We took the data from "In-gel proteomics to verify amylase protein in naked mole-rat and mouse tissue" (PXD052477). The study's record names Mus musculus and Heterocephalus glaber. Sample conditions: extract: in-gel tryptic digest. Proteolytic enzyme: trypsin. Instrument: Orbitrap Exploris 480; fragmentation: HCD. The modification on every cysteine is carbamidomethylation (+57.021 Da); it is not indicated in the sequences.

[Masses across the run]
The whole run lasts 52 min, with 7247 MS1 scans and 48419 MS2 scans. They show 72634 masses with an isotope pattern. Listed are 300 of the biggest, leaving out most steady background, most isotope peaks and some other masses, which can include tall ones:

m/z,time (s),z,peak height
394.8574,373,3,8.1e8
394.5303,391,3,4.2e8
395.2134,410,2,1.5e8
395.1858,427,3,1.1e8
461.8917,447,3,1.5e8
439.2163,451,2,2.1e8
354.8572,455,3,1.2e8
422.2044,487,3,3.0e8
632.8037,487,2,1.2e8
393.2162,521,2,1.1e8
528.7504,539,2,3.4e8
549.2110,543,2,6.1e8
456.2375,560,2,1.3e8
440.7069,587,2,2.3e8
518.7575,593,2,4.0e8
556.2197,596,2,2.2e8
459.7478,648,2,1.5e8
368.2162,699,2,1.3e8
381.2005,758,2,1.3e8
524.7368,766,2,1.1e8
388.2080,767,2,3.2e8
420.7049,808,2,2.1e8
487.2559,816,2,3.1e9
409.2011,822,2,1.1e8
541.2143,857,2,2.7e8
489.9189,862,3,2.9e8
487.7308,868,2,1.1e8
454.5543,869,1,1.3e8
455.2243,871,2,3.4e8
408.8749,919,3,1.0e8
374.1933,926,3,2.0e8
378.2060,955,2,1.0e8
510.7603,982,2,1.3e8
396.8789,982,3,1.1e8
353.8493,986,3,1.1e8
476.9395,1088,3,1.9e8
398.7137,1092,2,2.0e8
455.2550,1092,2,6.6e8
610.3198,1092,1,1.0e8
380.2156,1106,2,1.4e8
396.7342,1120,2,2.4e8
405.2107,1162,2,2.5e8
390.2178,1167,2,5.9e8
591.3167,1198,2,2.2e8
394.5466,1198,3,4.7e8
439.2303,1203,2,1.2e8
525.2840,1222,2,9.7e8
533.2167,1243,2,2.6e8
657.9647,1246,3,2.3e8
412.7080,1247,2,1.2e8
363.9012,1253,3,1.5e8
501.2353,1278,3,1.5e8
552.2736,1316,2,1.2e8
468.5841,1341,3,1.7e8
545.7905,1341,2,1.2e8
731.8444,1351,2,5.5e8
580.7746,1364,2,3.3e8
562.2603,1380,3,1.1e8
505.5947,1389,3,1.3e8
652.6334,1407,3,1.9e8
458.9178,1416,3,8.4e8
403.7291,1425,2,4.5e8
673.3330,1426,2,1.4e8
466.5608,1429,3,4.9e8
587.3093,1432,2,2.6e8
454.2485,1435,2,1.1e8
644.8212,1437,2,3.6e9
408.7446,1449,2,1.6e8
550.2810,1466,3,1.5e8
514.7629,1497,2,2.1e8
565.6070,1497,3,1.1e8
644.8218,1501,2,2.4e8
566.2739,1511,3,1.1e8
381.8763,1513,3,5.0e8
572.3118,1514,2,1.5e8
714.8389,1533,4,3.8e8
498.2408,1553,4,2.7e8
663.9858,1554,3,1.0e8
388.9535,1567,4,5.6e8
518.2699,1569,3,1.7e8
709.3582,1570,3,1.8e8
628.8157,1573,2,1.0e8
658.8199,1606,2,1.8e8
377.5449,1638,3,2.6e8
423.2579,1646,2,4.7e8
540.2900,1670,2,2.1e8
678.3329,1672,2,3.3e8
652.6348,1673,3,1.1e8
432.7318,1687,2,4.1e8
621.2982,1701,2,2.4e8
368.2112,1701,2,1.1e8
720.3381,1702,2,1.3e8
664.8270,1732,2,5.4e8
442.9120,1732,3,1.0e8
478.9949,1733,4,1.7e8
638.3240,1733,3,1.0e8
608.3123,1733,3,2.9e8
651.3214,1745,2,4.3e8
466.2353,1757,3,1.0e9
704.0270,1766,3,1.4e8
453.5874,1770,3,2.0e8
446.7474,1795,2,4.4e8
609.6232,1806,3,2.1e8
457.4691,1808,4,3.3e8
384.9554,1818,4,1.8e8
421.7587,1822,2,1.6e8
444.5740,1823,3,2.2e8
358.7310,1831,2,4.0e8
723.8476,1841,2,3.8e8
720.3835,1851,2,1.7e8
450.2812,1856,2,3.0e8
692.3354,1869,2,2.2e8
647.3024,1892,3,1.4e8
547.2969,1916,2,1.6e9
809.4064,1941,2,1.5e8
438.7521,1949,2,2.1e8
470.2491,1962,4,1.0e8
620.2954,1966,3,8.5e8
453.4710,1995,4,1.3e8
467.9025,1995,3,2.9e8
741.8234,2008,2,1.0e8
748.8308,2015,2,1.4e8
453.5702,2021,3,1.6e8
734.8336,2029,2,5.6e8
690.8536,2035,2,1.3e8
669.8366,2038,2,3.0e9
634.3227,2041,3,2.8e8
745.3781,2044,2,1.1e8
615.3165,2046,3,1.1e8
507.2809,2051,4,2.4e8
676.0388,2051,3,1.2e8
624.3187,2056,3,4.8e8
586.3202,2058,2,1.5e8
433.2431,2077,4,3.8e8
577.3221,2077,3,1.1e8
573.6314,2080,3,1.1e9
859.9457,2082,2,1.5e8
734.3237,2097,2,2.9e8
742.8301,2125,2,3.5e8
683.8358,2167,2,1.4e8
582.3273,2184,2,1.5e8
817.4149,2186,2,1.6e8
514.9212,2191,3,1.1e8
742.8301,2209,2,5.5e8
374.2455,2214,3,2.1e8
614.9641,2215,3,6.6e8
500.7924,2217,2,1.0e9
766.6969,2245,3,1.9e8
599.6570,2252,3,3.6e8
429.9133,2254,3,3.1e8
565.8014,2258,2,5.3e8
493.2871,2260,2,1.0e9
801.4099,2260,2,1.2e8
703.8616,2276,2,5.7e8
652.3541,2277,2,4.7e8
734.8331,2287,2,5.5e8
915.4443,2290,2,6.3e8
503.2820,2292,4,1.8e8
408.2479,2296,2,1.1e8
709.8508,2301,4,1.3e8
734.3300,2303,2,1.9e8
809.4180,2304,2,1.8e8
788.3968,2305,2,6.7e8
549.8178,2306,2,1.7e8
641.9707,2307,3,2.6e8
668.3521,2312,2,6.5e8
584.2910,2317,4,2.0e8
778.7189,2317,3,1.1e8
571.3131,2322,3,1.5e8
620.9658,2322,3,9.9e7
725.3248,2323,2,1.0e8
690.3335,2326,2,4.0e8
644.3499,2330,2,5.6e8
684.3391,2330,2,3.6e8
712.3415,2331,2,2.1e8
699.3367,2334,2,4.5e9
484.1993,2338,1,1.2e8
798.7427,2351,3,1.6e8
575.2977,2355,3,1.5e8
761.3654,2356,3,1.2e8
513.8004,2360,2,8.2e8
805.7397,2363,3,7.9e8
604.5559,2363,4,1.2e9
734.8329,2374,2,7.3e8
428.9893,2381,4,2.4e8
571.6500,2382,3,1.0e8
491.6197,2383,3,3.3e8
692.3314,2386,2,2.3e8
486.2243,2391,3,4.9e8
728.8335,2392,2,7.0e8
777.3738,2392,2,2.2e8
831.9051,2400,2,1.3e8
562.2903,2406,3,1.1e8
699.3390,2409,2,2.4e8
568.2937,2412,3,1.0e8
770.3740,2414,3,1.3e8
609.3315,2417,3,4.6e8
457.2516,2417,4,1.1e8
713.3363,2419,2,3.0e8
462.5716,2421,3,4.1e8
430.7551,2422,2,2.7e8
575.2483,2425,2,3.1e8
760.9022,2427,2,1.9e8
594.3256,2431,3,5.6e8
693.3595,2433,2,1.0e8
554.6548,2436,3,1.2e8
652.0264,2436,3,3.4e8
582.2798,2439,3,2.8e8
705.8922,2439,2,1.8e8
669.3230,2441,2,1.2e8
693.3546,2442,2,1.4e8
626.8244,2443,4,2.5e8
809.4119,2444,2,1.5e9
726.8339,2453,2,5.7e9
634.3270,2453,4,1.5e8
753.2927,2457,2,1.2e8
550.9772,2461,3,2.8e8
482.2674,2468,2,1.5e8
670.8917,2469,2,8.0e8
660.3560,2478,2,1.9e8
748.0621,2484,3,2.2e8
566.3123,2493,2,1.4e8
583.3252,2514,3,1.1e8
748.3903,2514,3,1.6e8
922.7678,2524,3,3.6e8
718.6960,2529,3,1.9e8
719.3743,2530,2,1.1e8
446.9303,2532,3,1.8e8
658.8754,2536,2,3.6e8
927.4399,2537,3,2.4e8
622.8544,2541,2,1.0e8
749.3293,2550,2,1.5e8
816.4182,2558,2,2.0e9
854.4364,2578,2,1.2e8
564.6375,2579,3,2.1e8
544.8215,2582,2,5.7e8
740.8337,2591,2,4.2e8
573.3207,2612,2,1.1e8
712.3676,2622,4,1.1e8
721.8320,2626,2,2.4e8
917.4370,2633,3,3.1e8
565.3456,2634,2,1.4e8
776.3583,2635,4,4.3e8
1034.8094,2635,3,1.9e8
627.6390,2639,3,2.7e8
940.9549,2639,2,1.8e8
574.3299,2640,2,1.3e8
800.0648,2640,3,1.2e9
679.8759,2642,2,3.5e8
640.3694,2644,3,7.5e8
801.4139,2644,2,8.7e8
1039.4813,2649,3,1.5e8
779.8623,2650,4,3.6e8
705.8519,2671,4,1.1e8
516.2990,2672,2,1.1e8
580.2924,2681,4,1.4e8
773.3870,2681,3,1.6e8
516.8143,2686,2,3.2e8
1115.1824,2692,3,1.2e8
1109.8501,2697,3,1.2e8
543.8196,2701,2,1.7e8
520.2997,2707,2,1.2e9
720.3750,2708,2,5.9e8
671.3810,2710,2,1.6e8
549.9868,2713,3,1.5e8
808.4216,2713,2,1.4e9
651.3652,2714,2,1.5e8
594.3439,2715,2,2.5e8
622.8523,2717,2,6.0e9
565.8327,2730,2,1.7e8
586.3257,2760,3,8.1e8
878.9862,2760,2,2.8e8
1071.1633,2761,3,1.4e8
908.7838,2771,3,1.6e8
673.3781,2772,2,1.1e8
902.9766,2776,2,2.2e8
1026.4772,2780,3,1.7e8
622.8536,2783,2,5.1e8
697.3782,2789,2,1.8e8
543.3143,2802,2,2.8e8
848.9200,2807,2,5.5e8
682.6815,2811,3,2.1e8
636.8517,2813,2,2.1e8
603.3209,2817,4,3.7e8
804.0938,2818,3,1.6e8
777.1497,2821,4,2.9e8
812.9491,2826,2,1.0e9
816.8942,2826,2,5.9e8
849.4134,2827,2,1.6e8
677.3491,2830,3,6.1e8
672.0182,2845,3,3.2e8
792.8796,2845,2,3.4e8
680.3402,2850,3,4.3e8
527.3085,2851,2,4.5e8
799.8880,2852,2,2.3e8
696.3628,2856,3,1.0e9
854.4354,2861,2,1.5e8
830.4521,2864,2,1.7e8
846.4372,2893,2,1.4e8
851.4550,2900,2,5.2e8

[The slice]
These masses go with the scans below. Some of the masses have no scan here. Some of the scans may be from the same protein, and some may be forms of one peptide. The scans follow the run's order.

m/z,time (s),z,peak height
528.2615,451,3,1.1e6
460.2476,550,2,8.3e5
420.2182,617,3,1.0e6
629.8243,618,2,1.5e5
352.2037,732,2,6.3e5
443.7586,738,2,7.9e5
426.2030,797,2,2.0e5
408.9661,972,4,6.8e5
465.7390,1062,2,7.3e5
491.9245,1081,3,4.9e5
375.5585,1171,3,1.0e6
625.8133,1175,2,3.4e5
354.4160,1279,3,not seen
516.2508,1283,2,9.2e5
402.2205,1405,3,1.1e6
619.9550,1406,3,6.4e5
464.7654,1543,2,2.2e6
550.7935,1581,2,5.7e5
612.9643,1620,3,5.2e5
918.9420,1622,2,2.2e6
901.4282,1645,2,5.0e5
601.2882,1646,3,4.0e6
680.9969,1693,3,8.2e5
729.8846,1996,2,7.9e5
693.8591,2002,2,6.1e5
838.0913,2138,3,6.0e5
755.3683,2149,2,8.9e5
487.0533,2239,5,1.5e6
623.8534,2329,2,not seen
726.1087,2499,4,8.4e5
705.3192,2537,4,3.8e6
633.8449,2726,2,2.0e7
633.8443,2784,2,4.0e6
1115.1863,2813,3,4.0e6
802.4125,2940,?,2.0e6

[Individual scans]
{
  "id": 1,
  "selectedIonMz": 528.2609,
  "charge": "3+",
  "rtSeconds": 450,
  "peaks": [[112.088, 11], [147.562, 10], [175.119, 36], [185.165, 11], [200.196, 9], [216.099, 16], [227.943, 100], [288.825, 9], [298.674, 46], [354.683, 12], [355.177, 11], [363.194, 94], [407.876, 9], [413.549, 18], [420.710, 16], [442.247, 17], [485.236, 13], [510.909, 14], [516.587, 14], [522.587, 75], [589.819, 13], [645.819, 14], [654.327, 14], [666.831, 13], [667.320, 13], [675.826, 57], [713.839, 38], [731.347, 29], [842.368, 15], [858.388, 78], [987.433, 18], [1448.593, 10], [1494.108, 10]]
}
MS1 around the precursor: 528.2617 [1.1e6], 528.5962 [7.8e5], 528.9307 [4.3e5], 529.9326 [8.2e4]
Peptide: SQELREDEHQRR
Conf.: high, 99%
Annotated peaks: 175.119: y1; 298.674: y4++; 363.194: y5++; 420.710: y6++; 485.236: y7++; 413.549: y9+++; 216.099: b2; 858.388: b7; 987.433: b8; 442.247: y3-NH3; 354.683: y5-NH3++; 675.826: y10-NH3++; 522.587: p-NH3+++; 112.088: immonium R-NH3

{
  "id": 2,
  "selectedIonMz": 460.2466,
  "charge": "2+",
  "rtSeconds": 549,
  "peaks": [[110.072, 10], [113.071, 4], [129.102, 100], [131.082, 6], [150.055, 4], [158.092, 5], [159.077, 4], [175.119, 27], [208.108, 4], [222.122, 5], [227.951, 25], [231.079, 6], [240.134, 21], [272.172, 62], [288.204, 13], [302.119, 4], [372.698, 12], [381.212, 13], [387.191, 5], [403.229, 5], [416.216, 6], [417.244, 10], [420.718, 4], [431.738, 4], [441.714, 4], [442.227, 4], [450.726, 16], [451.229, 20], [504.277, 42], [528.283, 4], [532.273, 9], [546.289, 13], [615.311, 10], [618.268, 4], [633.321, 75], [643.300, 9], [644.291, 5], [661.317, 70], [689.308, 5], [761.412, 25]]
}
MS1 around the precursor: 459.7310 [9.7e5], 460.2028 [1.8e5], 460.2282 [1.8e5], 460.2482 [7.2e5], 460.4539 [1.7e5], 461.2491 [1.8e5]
Peptide: GTKESLER
Conf.: high, 99%
Annotated peaks: 175.119: y1; 417.244: y3; 504.277: y4; 633.321: y5; 761.412: y6; 381.212: y6++; 431.738: y7++; 159.077: b2; 416.216: b4; 158.092: y1-NH3; 615.311: y5-H2O; 372.698: y6-NH3++; 131.082: a2

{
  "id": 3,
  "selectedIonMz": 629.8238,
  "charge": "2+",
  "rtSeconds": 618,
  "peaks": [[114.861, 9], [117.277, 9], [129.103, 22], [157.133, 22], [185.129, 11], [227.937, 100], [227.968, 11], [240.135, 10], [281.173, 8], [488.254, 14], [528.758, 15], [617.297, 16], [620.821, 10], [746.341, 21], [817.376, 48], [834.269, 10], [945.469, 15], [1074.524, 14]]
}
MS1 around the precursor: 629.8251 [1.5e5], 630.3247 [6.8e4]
Peptide: ALEKAEENAQR
Conf.: high, 99%
Annotated peaks: 488.254: y4; 617.297: y5; 746.341: y6; 817.376: y7; 945.469: y8; 1074.524: y9; 185.129: b2; 528.758: y9-H2O++; 157.133: a2; 620.821: p-H2O++

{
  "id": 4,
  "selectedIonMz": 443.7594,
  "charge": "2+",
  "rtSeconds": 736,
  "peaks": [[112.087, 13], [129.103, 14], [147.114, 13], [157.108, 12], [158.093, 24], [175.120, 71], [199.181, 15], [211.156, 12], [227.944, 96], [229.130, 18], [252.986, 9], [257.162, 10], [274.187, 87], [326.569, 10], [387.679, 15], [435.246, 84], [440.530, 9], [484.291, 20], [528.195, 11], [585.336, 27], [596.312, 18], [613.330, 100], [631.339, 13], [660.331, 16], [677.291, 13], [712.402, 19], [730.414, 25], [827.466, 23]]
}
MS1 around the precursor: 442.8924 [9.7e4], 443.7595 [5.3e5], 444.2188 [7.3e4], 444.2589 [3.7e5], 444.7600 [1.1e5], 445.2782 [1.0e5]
Peptide: RVVEEVR
Conf.: fairly high, 85%
Annotated peaks: 175.120: y1; 274.187: y2; 631.339: y5; 730.414: y6; 484.291: b4; 613.330: b5; 712.402: b6; 157.108: y1-H2O; 158.093: y1-NH3; 257.162: y2-NH3; 596.312: b5-NH3; 585.336: a5; 435.246: p-NH3++; 112.087: immonium R-NH3

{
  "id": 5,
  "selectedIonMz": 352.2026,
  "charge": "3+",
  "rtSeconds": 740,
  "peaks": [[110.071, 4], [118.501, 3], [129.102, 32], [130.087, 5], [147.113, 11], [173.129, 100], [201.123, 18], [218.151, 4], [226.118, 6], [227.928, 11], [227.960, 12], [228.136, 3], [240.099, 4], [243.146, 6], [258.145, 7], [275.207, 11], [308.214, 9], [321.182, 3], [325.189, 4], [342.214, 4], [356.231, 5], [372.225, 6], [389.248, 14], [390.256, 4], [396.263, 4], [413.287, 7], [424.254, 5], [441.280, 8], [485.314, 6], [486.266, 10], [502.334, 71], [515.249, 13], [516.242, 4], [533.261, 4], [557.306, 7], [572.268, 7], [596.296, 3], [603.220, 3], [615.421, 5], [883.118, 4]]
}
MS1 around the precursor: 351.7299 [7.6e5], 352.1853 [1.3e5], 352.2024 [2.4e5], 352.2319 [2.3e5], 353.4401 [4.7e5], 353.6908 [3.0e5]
Peptide: unknown

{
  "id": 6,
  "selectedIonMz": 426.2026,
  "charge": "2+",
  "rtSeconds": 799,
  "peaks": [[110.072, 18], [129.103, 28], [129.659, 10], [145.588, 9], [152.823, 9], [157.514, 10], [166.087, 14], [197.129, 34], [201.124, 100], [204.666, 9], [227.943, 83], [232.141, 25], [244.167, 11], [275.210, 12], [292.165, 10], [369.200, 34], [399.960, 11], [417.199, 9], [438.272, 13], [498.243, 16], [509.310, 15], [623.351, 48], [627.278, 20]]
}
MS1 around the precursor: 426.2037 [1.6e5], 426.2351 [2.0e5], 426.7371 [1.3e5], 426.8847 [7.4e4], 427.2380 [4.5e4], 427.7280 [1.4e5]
Peptide: (pyro)-QIEEHGR
Conf.: medium, 75%
Annotated peaks: 232.141: y2; 369.200: y3; 498.243: y4; 627.278: y5; 197.129: a2; 417.199: p-H2O++; 110.072: immonium H

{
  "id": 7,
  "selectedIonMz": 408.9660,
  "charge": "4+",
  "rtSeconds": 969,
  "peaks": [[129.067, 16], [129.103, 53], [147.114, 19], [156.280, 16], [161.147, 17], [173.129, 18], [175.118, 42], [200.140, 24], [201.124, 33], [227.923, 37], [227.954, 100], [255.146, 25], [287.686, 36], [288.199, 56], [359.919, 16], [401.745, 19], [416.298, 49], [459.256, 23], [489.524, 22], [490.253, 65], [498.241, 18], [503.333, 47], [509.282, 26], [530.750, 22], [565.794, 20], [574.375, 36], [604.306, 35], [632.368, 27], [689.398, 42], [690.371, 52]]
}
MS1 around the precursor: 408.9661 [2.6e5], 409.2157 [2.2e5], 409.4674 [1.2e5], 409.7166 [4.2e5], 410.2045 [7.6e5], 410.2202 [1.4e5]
Peptide: TM(ox)KHTTDLDASKIR
Conf.: high, 99%
Annotated peaks: 175.118: y1; 288.199: y2; 416.298: y3; 503.333: y4; 574.375: y5; 287.686: y5++; 689.398: y6; 401.745: y7++; 459.256: y8++; 200.140: y3-NH3++

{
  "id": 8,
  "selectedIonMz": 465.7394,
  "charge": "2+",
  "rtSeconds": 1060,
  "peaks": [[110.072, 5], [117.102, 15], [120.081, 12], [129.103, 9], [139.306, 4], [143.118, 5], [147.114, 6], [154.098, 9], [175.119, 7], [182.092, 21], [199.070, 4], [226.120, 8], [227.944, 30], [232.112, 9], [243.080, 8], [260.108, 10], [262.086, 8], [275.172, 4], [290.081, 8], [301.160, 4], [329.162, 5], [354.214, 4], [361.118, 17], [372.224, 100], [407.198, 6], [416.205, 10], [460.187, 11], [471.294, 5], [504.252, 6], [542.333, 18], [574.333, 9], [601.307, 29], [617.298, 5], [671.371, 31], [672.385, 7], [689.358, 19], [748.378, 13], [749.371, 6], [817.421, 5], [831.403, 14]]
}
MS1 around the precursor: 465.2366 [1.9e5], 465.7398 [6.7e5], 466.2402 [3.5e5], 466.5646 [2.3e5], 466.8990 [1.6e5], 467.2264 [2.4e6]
Peptide: VCEAVPGAK
Conf.: high, 99%
Annotated peaks: 147.114: y1; 275.172: y3; 372.224: y4; 471.294: y5; 542.333: y6; 671.371: y7; 831.403: y8; 416.205: y8++; 260.108: b2; 460.187: b4; 129.103: y1-H2O; 354.214: y4-H2O; 407.198: y8-H2O++; 232.112: a2; 226.120: internal PGA; 262.086: internal CE-CO; 290.081: internal CE; 361.118: internal CEA

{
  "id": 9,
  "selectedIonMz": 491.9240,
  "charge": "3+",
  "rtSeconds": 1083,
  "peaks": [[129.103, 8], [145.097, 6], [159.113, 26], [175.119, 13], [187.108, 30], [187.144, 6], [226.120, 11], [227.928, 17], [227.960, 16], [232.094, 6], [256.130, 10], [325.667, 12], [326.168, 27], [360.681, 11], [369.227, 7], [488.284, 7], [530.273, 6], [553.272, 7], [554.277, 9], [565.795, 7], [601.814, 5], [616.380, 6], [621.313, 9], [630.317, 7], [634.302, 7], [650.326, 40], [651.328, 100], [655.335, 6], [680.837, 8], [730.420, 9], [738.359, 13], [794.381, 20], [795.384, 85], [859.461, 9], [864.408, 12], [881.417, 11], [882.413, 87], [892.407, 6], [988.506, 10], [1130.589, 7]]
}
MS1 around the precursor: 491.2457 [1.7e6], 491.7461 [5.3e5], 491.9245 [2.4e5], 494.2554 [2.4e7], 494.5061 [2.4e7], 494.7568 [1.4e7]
Peptide: LTEAAEQ(deam)NKEAIR
Conf.: fairly high, 95%
Other contenders: LTEAAEQN(deam)KEAIR (very low, 5%)
Annotated peaks, assuming the first: 175.119: y1; 488.284: y4; 616.380: y5; 730.420: y6; 859.461: y7; 988.506: y8; 530.273: y9++; 1130.589: y10; 565.795: y10++; 630.317: y11++; 680.837: y12++; 650.326: b12++; 621.313: y11-H2O++; 326.168: b3-H2O; 187.144: a2

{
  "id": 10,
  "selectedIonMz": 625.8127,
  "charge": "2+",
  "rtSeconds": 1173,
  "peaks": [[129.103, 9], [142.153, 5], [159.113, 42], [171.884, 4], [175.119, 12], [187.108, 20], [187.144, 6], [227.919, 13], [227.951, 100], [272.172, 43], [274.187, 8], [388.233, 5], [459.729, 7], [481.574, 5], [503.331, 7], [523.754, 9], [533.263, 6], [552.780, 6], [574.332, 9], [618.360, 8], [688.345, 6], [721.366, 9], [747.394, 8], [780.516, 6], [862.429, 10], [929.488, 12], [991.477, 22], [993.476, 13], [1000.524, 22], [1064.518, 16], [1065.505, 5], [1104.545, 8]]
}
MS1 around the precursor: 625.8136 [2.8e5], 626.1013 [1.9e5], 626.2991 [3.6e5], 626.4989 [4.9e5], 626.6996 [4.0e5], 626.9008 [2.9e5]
Peptide: SVAGGGTM(ox)SVNVR
Conf.: high, 99%
Annotated peaks: 175.119: y1; 274.187: y2; 388.233: y3; 574.332: y5; 721.366: y6; 993.476: y10; 1064.518: y11; 187.108: b2; 459.729: y9-H2O++; 929.488: y10-CH4SO; 1000.524: y11-CH4SO; 523.754: y11-H2O++; 159.113: a2

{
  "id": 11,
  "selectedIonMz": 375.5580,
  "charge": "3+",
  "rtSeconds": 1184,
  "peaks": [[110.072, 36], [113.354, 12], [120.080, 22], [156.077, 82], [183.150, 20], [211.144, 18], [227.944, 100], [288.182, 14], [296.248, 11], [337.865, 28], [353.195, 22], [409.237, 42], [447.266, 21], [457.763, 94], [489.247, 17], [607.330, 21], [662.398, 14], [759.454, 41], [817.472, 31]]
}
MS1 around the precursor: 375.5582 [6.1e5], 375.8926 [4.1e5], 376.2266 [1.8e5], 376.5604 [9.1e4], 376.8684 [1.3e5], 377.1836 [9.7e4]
Peptide: IPPPLVHSKH
Conf.: medium, 80%
Annotated peaks: 156.077: y1; 607.330: y5; 817.472: y7; 409.237: y7++; 457.763: y8++; 337.865: y9+++; 211.144: b2; 353.195: y3-H2O; 183.150: a2; 662.398: internal PLVHSK; 110.072: immonium H

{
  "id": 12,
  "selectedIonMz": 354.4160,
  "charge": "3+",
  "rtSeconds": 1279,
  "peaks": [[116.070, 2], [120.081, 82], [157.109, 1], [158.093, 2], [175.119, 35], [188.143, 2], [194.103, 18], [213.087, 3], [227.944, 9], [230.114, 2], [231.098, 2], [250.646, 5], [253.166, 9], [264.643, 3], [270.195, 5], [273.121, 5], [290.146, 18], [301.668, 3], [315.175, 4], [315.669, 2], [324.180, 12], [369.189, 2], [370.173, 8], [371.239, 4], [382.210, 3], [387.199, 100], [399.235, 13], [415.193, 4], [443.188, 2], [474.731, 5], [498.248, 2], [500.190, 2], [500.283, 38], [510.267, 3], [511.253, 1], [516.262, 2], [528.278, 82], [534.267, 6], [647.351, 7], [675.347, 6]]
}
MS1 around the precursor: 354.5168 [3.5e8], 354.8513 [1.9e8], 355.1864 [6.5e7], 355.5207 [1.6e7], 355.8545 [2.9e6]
Peptide: none found

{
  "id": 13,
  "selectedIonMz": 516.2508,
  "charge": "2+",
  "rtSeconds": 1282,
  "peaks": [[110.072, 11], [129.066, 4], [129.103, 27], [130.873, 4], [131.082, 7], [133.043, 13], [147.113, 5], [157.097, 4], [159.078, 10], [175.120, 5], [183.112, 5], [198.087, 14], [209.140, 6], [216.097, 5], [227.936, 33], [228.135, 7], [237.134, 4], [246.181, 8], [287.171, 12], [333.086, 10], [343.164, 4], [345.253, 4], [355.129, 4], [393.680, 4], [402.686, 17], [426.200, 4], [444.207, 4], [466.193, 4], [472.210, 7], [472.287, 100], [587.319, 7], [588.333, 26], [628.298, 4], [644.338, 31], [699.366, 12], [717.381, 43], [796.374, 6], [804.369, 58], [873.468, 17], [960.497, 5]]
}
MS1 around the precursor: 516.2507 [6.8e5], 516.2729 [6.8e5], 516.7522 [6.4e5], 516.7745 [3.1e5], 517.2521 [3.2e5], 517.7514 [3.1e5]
Peptide: AGVCGDPSLR
Conf.: high, 99%
Annotated peaks: 175.120: y1; 472.287: y4; 587.319: y5; 644.338: y6; 804.369: y7; 402.686: y7++; 129.066: b2; 228.135: b3; 393.680: y7-H2O++; 129.103: internal GV-CO; 157.097: internal GV; 333.086: internal CGD; 133.043: immonium C(cam)
Likely co-fragmented peptide: ASGVEGADVVK (2+), giving 147.113: y1; 159.078: b2; 216.097: b3; 246.181: y2; 345.253: y3; 444.207: b5; 588.333: y6; 717.381: y7; 873.468: y9; 960.497: y10

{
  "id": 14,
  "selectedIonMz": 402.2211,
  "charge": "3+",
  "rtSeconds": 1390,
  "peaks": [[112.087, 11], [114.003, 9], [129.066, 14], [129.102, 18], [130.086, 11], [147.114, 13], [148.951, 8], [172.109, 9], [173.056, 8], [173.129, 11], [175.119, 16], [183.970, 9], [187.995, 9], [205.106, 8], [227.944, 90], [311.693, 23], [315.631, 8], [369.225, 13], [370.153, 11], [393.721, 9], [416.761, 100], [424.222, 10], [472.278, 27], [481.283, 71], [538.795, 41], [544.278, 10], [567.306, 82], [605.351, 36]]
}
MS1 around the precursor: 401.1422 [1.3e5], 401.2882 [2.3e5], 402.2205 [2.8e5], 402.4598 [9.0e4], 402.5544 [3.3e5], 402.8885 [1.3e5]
Peptide: AGDEPLPRPPR
Conf.: high, 99%
Annotated peaks: 175.119: y1; 369.225: y3; 311.693: y5++; 416.761: y7++; 481.283: y8++; 538.795: y9++; 567.306: y10++; 129.066: b2; 605.351: y5-NH3; 472.278: y8-H2O++; 173.056: internal GD; 112.087: immonium R-NH3

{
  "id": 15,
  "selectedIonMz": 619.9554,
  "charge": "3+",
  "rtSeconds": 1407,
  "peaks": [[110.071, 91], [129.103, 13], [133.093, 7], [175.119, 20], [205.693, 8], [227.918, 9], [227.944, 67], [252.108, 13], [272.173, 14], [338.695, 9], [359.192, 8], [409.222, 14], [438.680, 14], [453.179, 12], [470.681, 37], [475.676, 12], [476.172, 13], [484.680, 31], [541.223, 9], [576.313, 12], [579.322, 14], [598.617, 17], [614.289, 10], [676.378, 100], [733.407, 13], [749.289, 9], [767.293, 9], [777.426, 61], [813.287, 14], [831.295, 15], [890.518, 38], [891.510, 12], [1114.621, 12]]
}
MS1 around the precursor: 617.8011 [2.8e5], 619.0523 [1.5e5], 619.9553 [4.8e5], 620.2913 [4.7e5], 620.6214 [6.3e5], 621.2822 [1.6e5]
Peptide: HNNCM(ox)ASHLTPAVYAR
Conf.: high, 99%
Annotated peaks: 175.119: y1; 409.222: y3; 579.322: y5; 676.378: y6; 338.695: y6++; 777.426: y7; 890.518: y8; 1114.621: y10; 252.108: b2; 831.295: b7; 484.680: b8++; 541.223: b9++; 767.293: b7-CH4SO; 813.287: b7-H2O; 475.676: b8-H2O++; 476.172: b8-NH3++; 614.289: p-NH3+++; 110.071: immonium H

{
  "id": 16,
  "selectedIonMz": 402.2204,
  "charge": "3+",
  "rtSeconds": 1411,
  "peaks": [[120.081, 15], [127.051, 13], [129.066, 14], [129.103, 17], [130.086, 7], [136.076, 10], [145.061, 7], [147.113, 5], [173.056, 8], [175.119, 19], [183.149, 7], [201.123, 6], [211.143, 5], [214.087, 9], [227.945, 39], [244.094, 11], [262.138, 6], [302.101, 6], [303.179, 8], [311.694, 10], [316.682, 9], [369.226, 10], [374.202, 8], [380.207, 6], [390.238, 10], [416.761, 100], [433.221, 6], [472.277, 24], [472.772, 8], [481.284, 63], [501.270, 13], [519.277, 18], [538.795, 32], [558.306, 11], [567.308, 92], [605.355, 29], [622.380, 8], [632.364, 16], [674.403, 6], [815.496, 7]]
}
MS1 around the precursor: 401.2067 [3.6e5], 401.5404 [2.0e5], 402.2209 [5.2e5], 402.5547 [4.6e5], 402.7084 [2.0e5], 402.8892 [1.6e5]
The same precursor as scan 14 and at about the same time. Shared peaks include that scan's b2, y1, y3, y5++, y7++, y8++, y9++ and y10++.
Peptide: AGDEPLPRPPR
Conf.: high, 99%
Annotated peaks: 175.119: y1; 369.226: y3; 622.380: y5; 311.694: y5++; 416.761: y7++; 481.284: y8++; 538.795: y9++; 567.308: y10++; 129.066: b2; 244.094: b3; 605.355: y5-NH3; 303.179: y5-NH3++; 815.496: y7-NH3; 472.277: y8-H2O++; 472.772: y8-NH3++; 558.306: y10-H2O++; 145.061: internal GD-CO; 173.056: internal GD; 183.149: internal PL-CO; 211.143: internal PL; 302.101: internal GDE

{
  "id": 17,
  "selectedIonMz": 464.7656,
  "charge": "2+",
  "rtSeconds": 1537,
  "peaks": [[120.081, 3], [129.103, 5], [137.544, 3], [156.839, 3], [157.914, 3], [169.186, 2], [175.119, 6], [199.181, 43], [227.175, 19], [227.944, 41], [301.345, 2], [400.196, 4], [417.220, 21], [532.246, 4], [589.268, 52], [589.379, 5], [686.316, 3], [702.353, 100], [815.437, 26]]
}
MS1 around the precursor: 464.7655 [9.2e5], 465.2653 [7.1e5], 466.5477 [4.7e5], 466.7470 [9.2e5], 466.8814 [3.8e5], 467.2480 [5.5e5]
Peptide: ILLGDNQR
Conf.: high, 99%
Annotated peaks: 175.119: y1; 417.220: y3; 532.246: y4; 589.268: y5; 702.353: y6; 815.437: y7; 227.175: b2; 400.196: y3-NH3; 199.181: a2

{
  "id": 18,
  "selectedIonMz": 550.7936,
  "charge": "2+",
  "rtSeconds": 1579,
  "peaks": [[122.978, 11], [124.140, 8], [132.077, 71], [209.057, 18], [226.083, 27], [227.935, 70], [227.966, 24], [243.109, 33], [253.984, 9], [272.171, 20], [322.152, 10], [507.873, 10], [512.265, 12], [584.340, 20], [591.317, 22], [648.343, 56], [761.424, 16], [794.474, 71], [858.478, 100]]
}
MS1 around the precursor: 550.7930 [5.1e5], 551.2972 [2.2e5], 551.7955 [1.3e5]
Peptide: NQPLGPM(ox)LSK
Conf.: fairly high, 90%
Annotated peaks: 591.317: y5; 648.343: y6; 761.424: y7; 858.478: y8; 243.109: b2; 584.340: y6-CH4SO; 794.474: y8-CH4SO; 226.083: b2-NH3; 322.152: b3-H2O

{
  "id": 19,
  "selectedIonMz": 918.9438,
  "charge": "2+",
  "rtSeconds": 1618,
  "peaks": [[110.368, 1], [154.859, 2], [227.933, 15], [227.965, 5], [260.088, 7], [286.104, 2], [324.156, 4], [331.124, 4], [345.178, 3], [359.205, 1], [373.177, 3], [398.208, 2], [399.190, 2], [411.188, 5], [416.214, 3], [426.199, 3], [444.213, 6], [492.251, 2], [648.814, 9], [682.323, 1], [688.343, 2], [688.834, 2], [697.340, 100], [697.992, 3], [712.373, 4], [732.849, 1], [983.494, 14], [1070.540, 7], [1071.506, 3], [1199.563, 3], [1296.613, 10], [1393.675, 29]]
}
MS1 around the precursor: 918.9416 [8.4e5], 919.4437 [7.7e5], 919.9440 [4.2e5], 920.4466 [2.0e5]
Peptide: SGDLAPPESPSSPGQASPR
Conf.: high, 99%
Annotated peaks: 359.205: y3; 712.373: y7; 983.494: y10; 492.251: y10++; 1070.540: y11; 1199.563: y12; 1296.613: y13; 648.814: y13++; 1393.675: y14; 697.340: y14++; 732.849: y15++; 260.088: b3; 373.177: b4; 444.213: b5; 688.343: y14-H2O++; 688.834: y14-NH3++; 426.199: b5-H2O; 345.178: a4; 416.214: a5; 324.156: internal PPE; 411.188: internal PPES

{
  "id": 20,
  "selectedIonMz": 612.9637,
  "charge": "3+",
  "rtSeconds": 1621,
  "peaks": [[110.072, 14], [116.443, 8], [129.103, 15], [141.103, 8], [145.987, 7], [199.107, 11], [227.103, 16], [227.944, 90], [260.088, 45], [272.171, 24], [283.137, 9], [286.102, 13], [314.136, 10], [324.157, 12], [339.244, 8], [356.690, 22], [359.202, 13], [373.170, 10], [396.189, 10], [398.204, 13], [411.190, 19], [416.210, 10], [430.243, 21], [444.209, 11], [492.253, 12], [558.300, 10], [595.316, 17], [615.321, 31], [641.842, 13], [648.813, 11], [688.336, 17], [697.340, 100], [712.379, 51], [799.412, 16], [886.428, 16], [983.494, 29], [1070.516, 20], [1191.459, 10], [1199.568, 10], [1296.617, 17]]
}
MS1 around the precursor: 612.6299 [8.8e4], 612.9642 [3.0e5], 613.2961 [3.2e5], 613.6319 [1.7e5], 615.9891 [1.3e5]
The same neutral mass as scan 19, in a different charge state and at about the same time. The peaks in common include scan 19's y7, y10, y10++, y11, y12, y13, y13++ and y14++.
Peptide: SGDLAPPESPSSPGQASPR
Conf.: high, 99%
Annotated peaks: 272.171: y2; 359.202: y3; 430.243: y4; 558.300: y5; 615.321: y6; 712.379: y7; 356.690: y7++; 799.412: y8; 886.428: y9; 983.494: y10; 492.253: y10++; 1070.516: y11; 1199.568: y12; 1296.617: y13; 648.813: y13++; 697.340: y14++; 260.088: b3; 373.170: b4; 444.209: b5; 688.336: y14-H2O++; 199.107: internal PE-CO; 227.103: internal PE; 314.136: internal PES; 324.157: internal PPE; 411.190: internal PPES

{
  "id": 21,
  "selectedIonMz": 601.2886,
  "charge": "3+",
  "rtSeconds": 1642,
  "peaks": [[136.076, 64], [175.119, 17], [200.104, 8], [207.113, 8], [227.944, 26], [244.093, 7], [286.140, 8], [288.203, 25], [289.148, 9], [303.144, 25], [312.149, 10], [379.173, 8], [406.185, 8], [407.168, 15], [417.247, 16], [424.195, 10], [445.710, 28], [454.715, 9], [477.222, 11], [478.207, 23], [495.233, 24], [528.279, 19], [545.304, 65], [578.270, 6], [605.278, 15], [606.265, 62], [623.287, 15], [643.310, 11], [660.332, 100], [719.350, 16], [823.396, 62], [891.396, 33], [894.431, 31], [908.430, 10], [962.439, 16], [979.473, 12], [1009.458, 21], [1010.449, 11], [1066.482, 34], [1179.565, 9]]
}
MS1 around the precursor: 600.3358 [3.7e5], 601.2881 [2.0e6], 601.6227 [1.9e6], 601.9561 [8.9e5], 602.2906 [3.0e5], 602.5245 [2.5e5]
Peptide: QASHAQLGDAYDQEIR
Conf.: high, 99%
Annotated peaks: 175.119: y1; 288.203: y2; 417.247: y3; 545.304: y4; 660.332: y5; 823.396: y6; 894.431: y7; 1009.458: y8; 1066.482: y9; 1179.565: y10; 200.104: b2; 424.195: b4; 495.233: b5; 623.287: b6; 312.149: b6++; 908.430: b9; 454.715: b9++; 528.279: y4-NH3; 643.310: y5-NH3; 406.185: b4-H2O; 407.168: b4-NH3; 477.222: b5-H2O; 478.207: b5-NH3; 605.278: b6-H2O; 606.265: b6-NH3; 303.144: b6-H2O++; 719.350: b7-NH3; 891.396: b9-NH3; 445.710: b9-H2O++; 962.439: b10-NH3; 244.093: internal DQ; 286.140: internal LGD; 136.076: immonium Y

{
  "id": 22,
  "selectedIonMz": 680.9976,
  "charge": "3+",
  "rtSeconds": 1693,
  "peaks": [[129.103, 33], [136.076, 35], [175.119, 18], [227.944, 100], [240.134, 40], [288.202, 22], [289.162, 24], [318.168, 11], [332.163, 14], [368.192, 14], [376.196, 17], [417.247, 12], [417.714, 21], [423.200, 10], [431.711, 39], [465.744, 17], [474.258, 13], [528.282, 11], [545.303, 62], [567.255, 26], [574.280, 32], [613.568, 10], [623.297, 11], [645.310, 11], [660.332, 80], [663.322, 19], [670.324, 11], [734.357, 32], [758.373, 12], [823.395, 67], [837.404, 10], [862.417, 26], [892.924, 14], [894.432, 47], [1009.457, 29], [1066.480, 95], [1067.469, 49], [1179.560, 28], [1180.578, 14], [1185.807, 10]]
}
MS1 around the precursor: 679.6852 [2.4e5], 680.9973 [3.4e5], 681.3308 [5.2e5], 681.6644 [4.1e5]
Relative to scan 21, this peptide measures about 239.13 Da heavier. Recurring here: scan 21's y3, y4, y5, y6, y7, y8, y9 and y10. Shifted by that mass, divided by the ion's charge: scan 21's b4 to 663.322 (b6 here), b5 to 734.357 (b7 here), b6 to 862.417 (b8 here), b6++ to 431.711 (b8++ here), b9++ to 574.280 (b11++ here).
Peptide: (pyro)-QKQASHAQLGDAYDQEIR
Conf.: high, 99%
Annotated peaks: 175.119: y1; 288.202: y2; 417.247: y3; 545.303: y4; 660.332: y5; 823.395: y6; 894.432: y7; 1009.457: y8; 1066.480: y9; 1179.560: y10; 758.373: y13++; 837.404: y15++; 240.134: b2; 368.192: b3; 663.322: b6; 332.163: b6++; 734.357: b7; 862.417: b8; 431.711: b8++; 574.280: b11++; 528.282: y4-NH3; 892.924: y16-NH3++; 645.310: b6-H2O; 423.200: b8-NH3++; 136.076: immonium Y

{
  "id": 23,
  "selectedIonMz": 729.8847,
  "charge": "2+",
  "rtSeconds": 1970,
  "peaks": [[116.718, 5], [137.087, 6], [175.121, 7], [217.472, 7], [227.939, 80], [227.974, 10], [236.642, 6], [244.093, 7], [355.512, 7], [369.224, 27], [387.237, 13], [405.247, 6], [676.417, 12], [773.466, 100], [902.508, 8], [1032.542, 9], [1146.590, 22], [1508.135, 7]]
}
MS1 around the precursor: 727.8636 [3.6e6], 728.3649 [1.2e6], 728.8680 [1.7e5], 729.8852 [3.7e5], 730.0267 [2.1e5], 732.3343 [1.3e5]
Peptide: LAQDEEPPPLPPR
Conf.: high, 99%
Annotated peaks: 175.121: y1; 369.224: y3; 676.417: y6; 773.466: y7; 387.237: y7++; 902.508: y8; 1146.590: y10; 244.093: internal QD; 405.247: internal PPPL

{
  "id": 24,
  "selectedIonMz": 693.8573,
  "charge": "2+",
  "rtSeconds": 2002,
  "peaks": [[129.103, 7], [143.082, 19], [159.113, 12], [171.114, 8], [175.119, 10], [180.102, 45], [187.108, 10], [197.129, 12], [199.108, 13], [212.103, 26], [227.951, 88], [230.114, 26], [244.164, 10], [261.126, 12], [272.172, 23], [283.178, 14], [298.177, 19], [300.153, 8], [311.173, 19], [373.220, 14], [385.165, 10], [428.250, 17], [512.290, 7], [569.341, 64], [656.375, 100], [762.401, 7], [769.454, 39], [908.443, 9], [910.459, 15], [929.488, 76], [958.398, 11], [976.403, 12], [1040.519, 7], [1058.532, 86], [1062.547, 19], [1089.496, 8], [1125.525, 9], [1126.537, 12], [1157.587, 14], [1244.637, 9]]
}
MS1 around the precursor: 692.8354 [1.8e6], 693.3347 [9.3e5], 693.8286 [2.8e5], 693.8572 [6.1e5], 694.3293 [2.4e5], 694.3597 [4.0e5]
Peptide: AASVECISPVTPR
Conf.: high, 99%
Annotated peaks: 175.119: y1; 272.172: y2; 373.220: y3; 569.341: y5; 656.375: y6; 769.454: y7; 929.488: y8; 1058.532: y9; 1244.637: y11; 143.082: b2; 230.114: b3; 1040.519: y9-H2O; 212.103: b3-H2O; 311.173: b4-H2O; 159.113: internal SV-CO; 171.114: internal TP-CO; 187.108: internal SV; 197.129: internal PV; 199.108: internal TP; 298.177: internal ISP

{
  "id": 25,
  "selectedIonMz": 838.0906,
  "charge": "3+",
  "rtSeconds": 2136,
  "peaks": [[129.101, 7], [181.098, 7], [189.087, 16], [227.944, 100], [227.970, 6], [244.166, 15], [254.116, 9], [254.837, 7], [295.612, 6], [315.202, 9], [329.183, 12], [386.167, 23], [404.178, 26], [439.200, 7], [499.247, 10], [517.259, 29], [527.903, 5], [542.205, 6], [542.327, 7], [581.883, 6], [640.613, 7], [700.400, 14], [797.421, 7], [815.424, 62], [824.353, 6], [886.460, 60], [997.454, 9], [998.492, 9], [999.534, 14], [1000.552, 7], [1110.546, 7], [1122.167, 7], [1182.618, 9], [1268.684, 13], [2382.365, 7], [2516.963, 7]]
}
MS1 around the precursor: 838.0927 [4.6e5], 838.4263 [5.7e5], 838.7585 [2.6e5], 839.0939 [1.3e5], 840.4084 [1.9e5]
Peptide: STSQIPNASSPSSPTALAN(deam)GTVQAPK
Conf.: fairly high, 90%
Annotated peaks: 244.166: y2; 315.202: y3; 542.327: y5; 700.400: y7; 815.424: y8; 886.460: y9; 999.534: y10; 1268.684: y13; 998.492: y21++; 189.087: b2; 404.178: b4; 517.259: b5; 129.101: y1-H2O; 797.421: y8-H2O; 1110.546: y23-NH3++; 386.167: b4-H2O; 499.247: b5-H2O; 329.183: internal SQI

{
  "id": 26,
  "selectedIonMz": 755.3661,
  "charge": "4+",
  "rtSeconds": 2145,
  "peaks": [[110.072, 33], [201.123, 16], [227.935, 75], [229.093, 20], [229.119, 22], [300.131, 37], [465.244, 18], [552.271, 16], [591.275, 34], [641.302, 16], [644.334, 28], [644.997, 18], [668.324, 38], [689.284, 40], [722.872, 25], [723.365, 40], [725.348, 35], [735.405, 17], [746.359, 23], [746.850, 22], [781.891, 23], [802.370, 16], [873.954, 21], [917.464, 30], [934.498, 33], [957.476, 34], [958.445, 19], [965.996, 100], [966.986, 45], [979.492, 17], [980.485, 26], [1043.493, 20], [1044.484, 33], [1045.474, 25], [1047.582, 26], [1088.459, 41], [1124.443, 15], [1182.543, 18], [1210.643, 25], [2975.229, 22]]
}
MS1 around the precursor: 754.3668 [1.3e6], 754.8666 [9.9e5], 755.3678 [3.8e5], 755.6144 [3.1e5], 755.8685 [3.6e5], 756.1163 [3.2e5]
Peptide: unknown
Some peaks fit a peptide that may have been co-isolated: NNAYLAQSPQLYK (2+), giving 229.093: b2; 300.131: b3; 735.405: y6; 934.498: y8; 1047.582: y9; 1210.643: y10

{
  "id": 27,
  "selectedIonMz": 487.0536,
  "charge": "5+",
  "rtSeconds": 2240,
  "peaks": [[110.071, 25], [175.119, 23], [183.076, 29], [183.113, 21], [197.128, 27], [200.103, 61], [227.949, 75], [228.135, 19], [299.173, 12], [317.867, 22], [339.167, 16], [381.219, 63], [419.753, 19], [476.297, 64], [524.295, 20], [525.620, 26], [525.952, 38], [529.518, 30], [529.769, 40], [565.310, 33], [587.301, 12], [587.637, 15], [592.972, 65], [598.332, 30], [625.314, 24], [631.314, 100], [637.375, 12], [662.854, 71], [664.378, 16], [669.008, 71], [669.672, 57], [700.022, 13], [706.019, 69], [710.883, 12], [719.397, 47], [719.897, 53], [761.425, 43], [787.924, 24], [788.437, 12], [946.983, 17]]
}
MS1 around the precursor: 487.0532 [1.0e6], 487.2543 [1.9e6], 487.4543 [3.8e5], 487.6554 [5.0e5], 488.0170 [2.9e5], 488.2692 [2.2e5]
Peptide: AQVQLDSDHLEEDIHRLKER
Conf.: high, 99%
Annotated peaks: 175.119: y1; 419.753: y6++; 476.297: y7++; 317.867: y7+++; 598.332: y9++; 662.854: y10++; 719.397: y11++; 787.924: y12++; 525.620: y12+++; 592.972: y14+++; 631.314: y15+++; 669.008: y16+++; 200.103: b2; 299.173: b3; 710.883: y11-NH3++; 183.076: b2-NH3; 228.135: internal QV; 110.071: immonium H; 525.952: y12+++ isotope; 719.897: y11++ isotope

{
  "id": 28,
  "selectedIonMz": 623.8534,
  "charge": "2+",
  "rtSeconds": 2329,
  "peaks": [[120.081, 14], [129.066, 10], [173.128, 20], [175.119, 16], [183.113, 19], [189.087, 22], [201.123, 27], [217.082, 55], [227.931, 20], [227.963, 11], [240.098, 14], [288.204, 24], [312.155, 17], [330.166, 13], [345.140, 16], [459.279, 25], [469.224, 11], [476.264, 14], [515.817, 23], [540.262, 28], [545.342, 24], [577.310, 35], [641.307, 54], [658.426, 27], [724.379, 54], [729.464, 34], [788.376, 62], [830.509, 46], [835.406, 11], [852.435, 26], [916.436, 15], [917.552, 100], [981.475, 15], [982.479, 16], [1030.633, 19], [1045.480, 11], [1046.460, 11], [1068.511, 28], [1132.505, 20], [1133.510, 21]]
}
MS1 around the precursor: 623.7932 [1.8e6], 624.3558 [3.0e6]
Peptide: TDISTALKEIR
Conf.: high, 99%
Annotated peaks: 175.119: y1; 288.204: y2; 545.342: y4; 658.426: y5; 729.464: y6; 830.509: y7; 917.552: y8; 459.279: y8++; 1030.633: y9; 515.817: y9++; 217.082: b2; 330.166: b3; 312.155: b3-H2O; 189.087: a2; 173.128: internal IS-CO; 183.113: internal IS-H2O; 201.123: internal IS

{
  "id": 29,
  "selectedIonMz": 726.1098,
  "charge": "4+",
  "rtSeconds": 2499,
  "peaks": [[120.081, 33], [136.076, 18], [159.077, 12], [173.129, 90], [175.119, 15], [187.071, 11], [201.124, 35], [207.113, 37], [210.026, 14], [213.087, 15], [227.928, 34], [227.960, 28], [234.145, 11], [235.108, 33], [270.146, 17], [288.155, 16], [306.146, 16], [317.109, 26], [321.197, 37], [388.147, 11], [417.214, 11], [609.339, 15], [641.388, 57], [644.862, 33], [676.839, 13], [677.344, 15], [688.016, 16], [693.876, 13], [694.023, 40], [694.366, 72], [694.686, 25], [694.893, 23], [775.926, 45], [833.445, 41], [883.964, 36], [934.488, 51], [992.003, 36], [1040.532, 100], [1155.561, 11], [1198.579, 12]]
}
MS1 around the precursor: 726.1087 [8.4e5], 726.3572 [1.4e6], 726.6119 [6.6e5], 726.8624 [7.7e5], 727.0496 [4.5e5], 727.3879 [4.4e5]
Peptide: SISFASGGDPDTTDYVAYVAKDPVNRR
Conf.: high, 99%
Annotated peaks: 175.119: y1; 641.388: y5; 321.197: y5++; 609.339: y10++; 644.862: y11++; 775.926: y13++; 833.445: y14++; 883.964: y15++; 934.488: y16++; 992.003: y17++; 1040.532: y18++; 694.023: y18+++; 1198.579: y22++; 201.124: b2; 288.155: b3; 270.146: b3-H2O; 417.214: b4-H2O; 173.129: a2; 159.077: internal AS; 207.113: internal SF-CO; 213.087: internal DP; 235.108: internal SF; 306.146: internal SFA; 317.109: internal SGGD; 120.081: immonium F; 136.076: immonium Y

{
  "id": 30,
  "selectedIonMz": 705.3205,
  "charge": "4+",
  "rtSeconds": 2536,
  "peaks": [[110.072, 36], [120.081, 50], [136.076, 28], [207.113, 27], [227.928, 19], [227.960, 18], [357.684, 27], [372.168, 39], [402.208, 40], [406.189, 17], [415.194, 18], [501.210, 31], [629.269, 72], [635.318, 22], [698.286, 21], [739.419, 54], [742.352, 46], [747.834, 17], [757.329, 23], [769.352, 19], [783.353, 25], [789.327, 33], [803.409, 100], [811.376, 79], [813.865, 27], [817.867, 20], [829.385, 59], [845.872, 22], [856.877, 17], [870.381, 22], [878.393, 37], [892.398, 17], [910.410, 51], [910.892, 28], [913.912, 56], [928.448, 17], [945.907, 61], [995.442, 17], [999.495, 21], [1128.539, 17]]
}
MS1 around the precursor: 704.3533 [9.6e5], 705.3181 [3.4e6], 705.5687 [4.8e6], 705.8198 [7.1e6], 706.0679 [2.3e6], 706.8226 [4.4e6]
Peptide: AYHEQLTVAEITNACFEPANQM(ox)VK + a potassium ion in place of a proton (+37.956 Da) (site open)
Conf.: low, 40%
Annotated peaks: 635.318: y5; 803.409: y7; 402.208: y7++; 372.168: b3; 501.210: b4; 629.269: b5; 742.352: b6; 870.381: b15++; 811.376: y14-NH3++; 207.113: a2; 110.072: immonium H; 120.081: immonium F; 136.076: immonium Y

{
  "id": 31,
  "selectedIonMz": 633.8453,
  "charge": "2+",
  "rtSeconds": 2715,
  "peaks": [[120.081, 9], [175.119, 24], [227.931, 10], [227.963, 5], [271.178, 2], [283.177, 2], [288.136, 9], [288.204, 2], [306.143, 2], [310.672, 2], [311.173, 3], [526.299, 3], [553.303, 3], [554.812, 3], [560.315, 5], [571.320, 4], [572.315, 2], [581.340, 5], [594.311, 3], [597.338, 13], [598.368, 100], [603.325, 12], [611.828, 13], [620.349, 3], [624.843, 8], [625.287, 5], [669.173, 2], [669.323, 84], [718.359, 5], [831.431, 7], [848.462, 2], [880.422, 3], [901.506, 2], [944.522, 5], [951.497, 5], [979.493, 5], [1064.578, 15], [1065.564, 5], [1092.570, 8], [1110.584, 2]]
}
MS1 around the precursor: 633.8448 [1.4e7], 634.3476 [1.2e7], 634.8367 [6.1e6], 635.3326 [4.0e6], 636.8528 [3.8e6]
Peptide: unassigned

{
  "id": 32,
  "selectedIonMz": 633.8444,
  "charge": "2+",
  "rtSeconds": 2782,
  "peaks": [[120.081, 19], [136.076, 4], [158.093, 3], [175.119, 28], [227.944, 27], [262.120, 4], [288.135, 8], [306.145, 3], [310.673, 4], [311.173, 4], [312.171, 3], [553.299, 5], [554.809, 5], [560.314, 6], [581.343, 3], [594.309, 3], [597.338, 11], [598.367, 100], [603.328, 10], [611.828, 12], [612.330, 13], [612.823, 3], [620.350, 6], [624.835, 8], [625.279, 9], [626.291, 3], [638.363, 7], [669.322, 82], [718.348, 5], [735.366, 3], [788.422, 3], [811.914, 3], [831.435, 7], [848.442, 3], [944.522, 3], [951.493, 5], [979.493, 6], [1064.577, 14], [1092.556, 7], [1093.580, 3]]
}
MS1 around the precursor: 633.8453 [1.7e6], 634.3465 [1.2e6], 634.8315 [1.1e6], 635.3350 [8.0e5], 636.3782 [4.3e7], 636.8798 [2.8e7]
Peptide: not identified

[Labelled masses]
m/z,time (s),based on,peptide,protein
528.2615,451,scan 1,SQELREDEHQRR,Afg1l
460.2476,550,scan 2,GTKESLER,Nefm
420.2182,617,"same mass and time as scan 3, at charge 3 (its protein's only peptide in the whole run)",ALEKAEENAQR,Smyd5 (rests on one peptide)
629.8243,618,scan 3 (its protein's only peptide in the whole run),ALEKAEENAQR,Smyd5 (rests on one peptide)
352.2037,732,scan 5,unassigned,-
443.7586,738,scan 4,RVVEEVR,Lpcat4
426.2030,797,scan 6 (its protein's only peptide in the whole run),(pyro)-QIEEHGR (uncertain),"Gprin1, if the peptide is right (rests on one peptide)"
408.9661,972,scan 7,TM(ox)KHTTDLDASKIR,Ckmt1
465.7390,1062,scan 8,VCEAVPGAK,Shc3 (or a close relative)
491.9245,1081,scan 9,LTEAAEQ(deam)NKEAIR (site uncertain),Nefm
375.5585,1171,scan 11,IPPPLVHSKH (uncertain),"Ckmt1, if the peptide is right"
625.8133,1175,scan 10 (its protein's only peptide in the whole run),SVAGGGTM(ox)SVNVR,Rnf146 (rests on one peptide)
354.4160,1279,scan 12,unassigned,-
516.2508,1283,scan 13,AGVCGDPSLR,Spata2l
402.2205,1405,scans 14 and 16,AGDEPLPRPPR,Shc3
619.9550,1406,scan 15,HNNCM(ox)ASHLTPAVYAR,Ckmt1
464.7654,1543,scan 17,ILLGDNQR,Spata2l
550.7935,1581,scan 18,NQPLGPM(ox)LSK,Shc3
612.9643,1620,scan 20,SGDLAPPESPSSPGQASPR,Spata2l
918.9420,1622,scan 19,SGDLAPPESPSSPGQASPR,Spata2l
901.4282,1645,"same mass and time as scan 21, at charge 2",QASHAQLGDAYDQEIR,Nefm
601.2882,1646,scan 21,QASHAQLGDAYDQEIR,Nefm
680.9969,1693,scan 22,(pyro)-QKQASHAQLGDAYDQEIR,Nefm
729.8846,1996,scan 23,LAQDEEPPPLPPR,Spata2l
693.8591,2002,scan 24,AASVECISPVTPR,Shc3
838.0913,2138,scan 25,STSQIPNASSPSSPTALAN(deam)GTVQAPK,Lpcat4
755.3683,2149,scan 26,unassigned,-
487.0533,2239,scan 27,AQVQLDSDHLEEDIHRLKER,Nefm
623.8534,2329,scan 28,TDISTALKEIR,Nefm
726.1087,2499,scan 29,SISFASGGDPDTTDYVAYVAKDPVNRR,Shc3
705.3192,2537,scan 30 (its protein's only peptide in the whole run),"AYHEQLTVAEITNACFEPANQM(ox)VK, carrying a potassium ion in place of a proton (+37.956 Da) at an undetermined site (only a guess)","Tuba1c, if the peptide is right (rests on one peptide)"
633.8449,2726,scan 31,unassigned,-
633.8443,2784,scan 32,unassigned,-
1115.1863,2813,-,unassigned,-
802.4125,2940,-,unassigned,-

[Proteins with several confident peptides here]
- Scans 2, 9, 21, 22, 27 and 28: 6 peptides of Neurofilament medium polypeptide (Nefm, P08553, Mus musculus). These scans cover residues 136-153, 167-186, 262-272, 297-309 and 334-341 of its 848 residues.
- Scans 4 and 25: 2 peptides of Lysophospholipid acyltransferase LPCAT4 (Lpcat4, Q6NVG1, Mus musculus). These scans cover residues 180-186 and 495-520 of its 524 residues.
- Scans 7 and 15: 2 peptides of Creatine kinase U-type, mitochondrial (Ckmt1, P30275, Mus musculus). These scans cover residues 60-75 and 138-151 of its 418 residues. Scan 11 may belong here too.
- Scans 8, 14, 16, 18, 24 and 29: 5 peptides of SHC-transforming protein 3 (Shc3, Q61120, Mus musculus). These scans cover residues 9-19, 68-76, 132-158 and 342-364 of its 474 residues. 1 of the peptides could also come from a close relative.
- Scans 13, 17, 19, 20 and 23: 4 peptides of Spermatogenesis-associated protein 2-like protein (Spata2l, Q8BNN1, Mus musculus). These scans cover residues 23-32, 203-215, 318-336 and 398-405 of its 426 residues.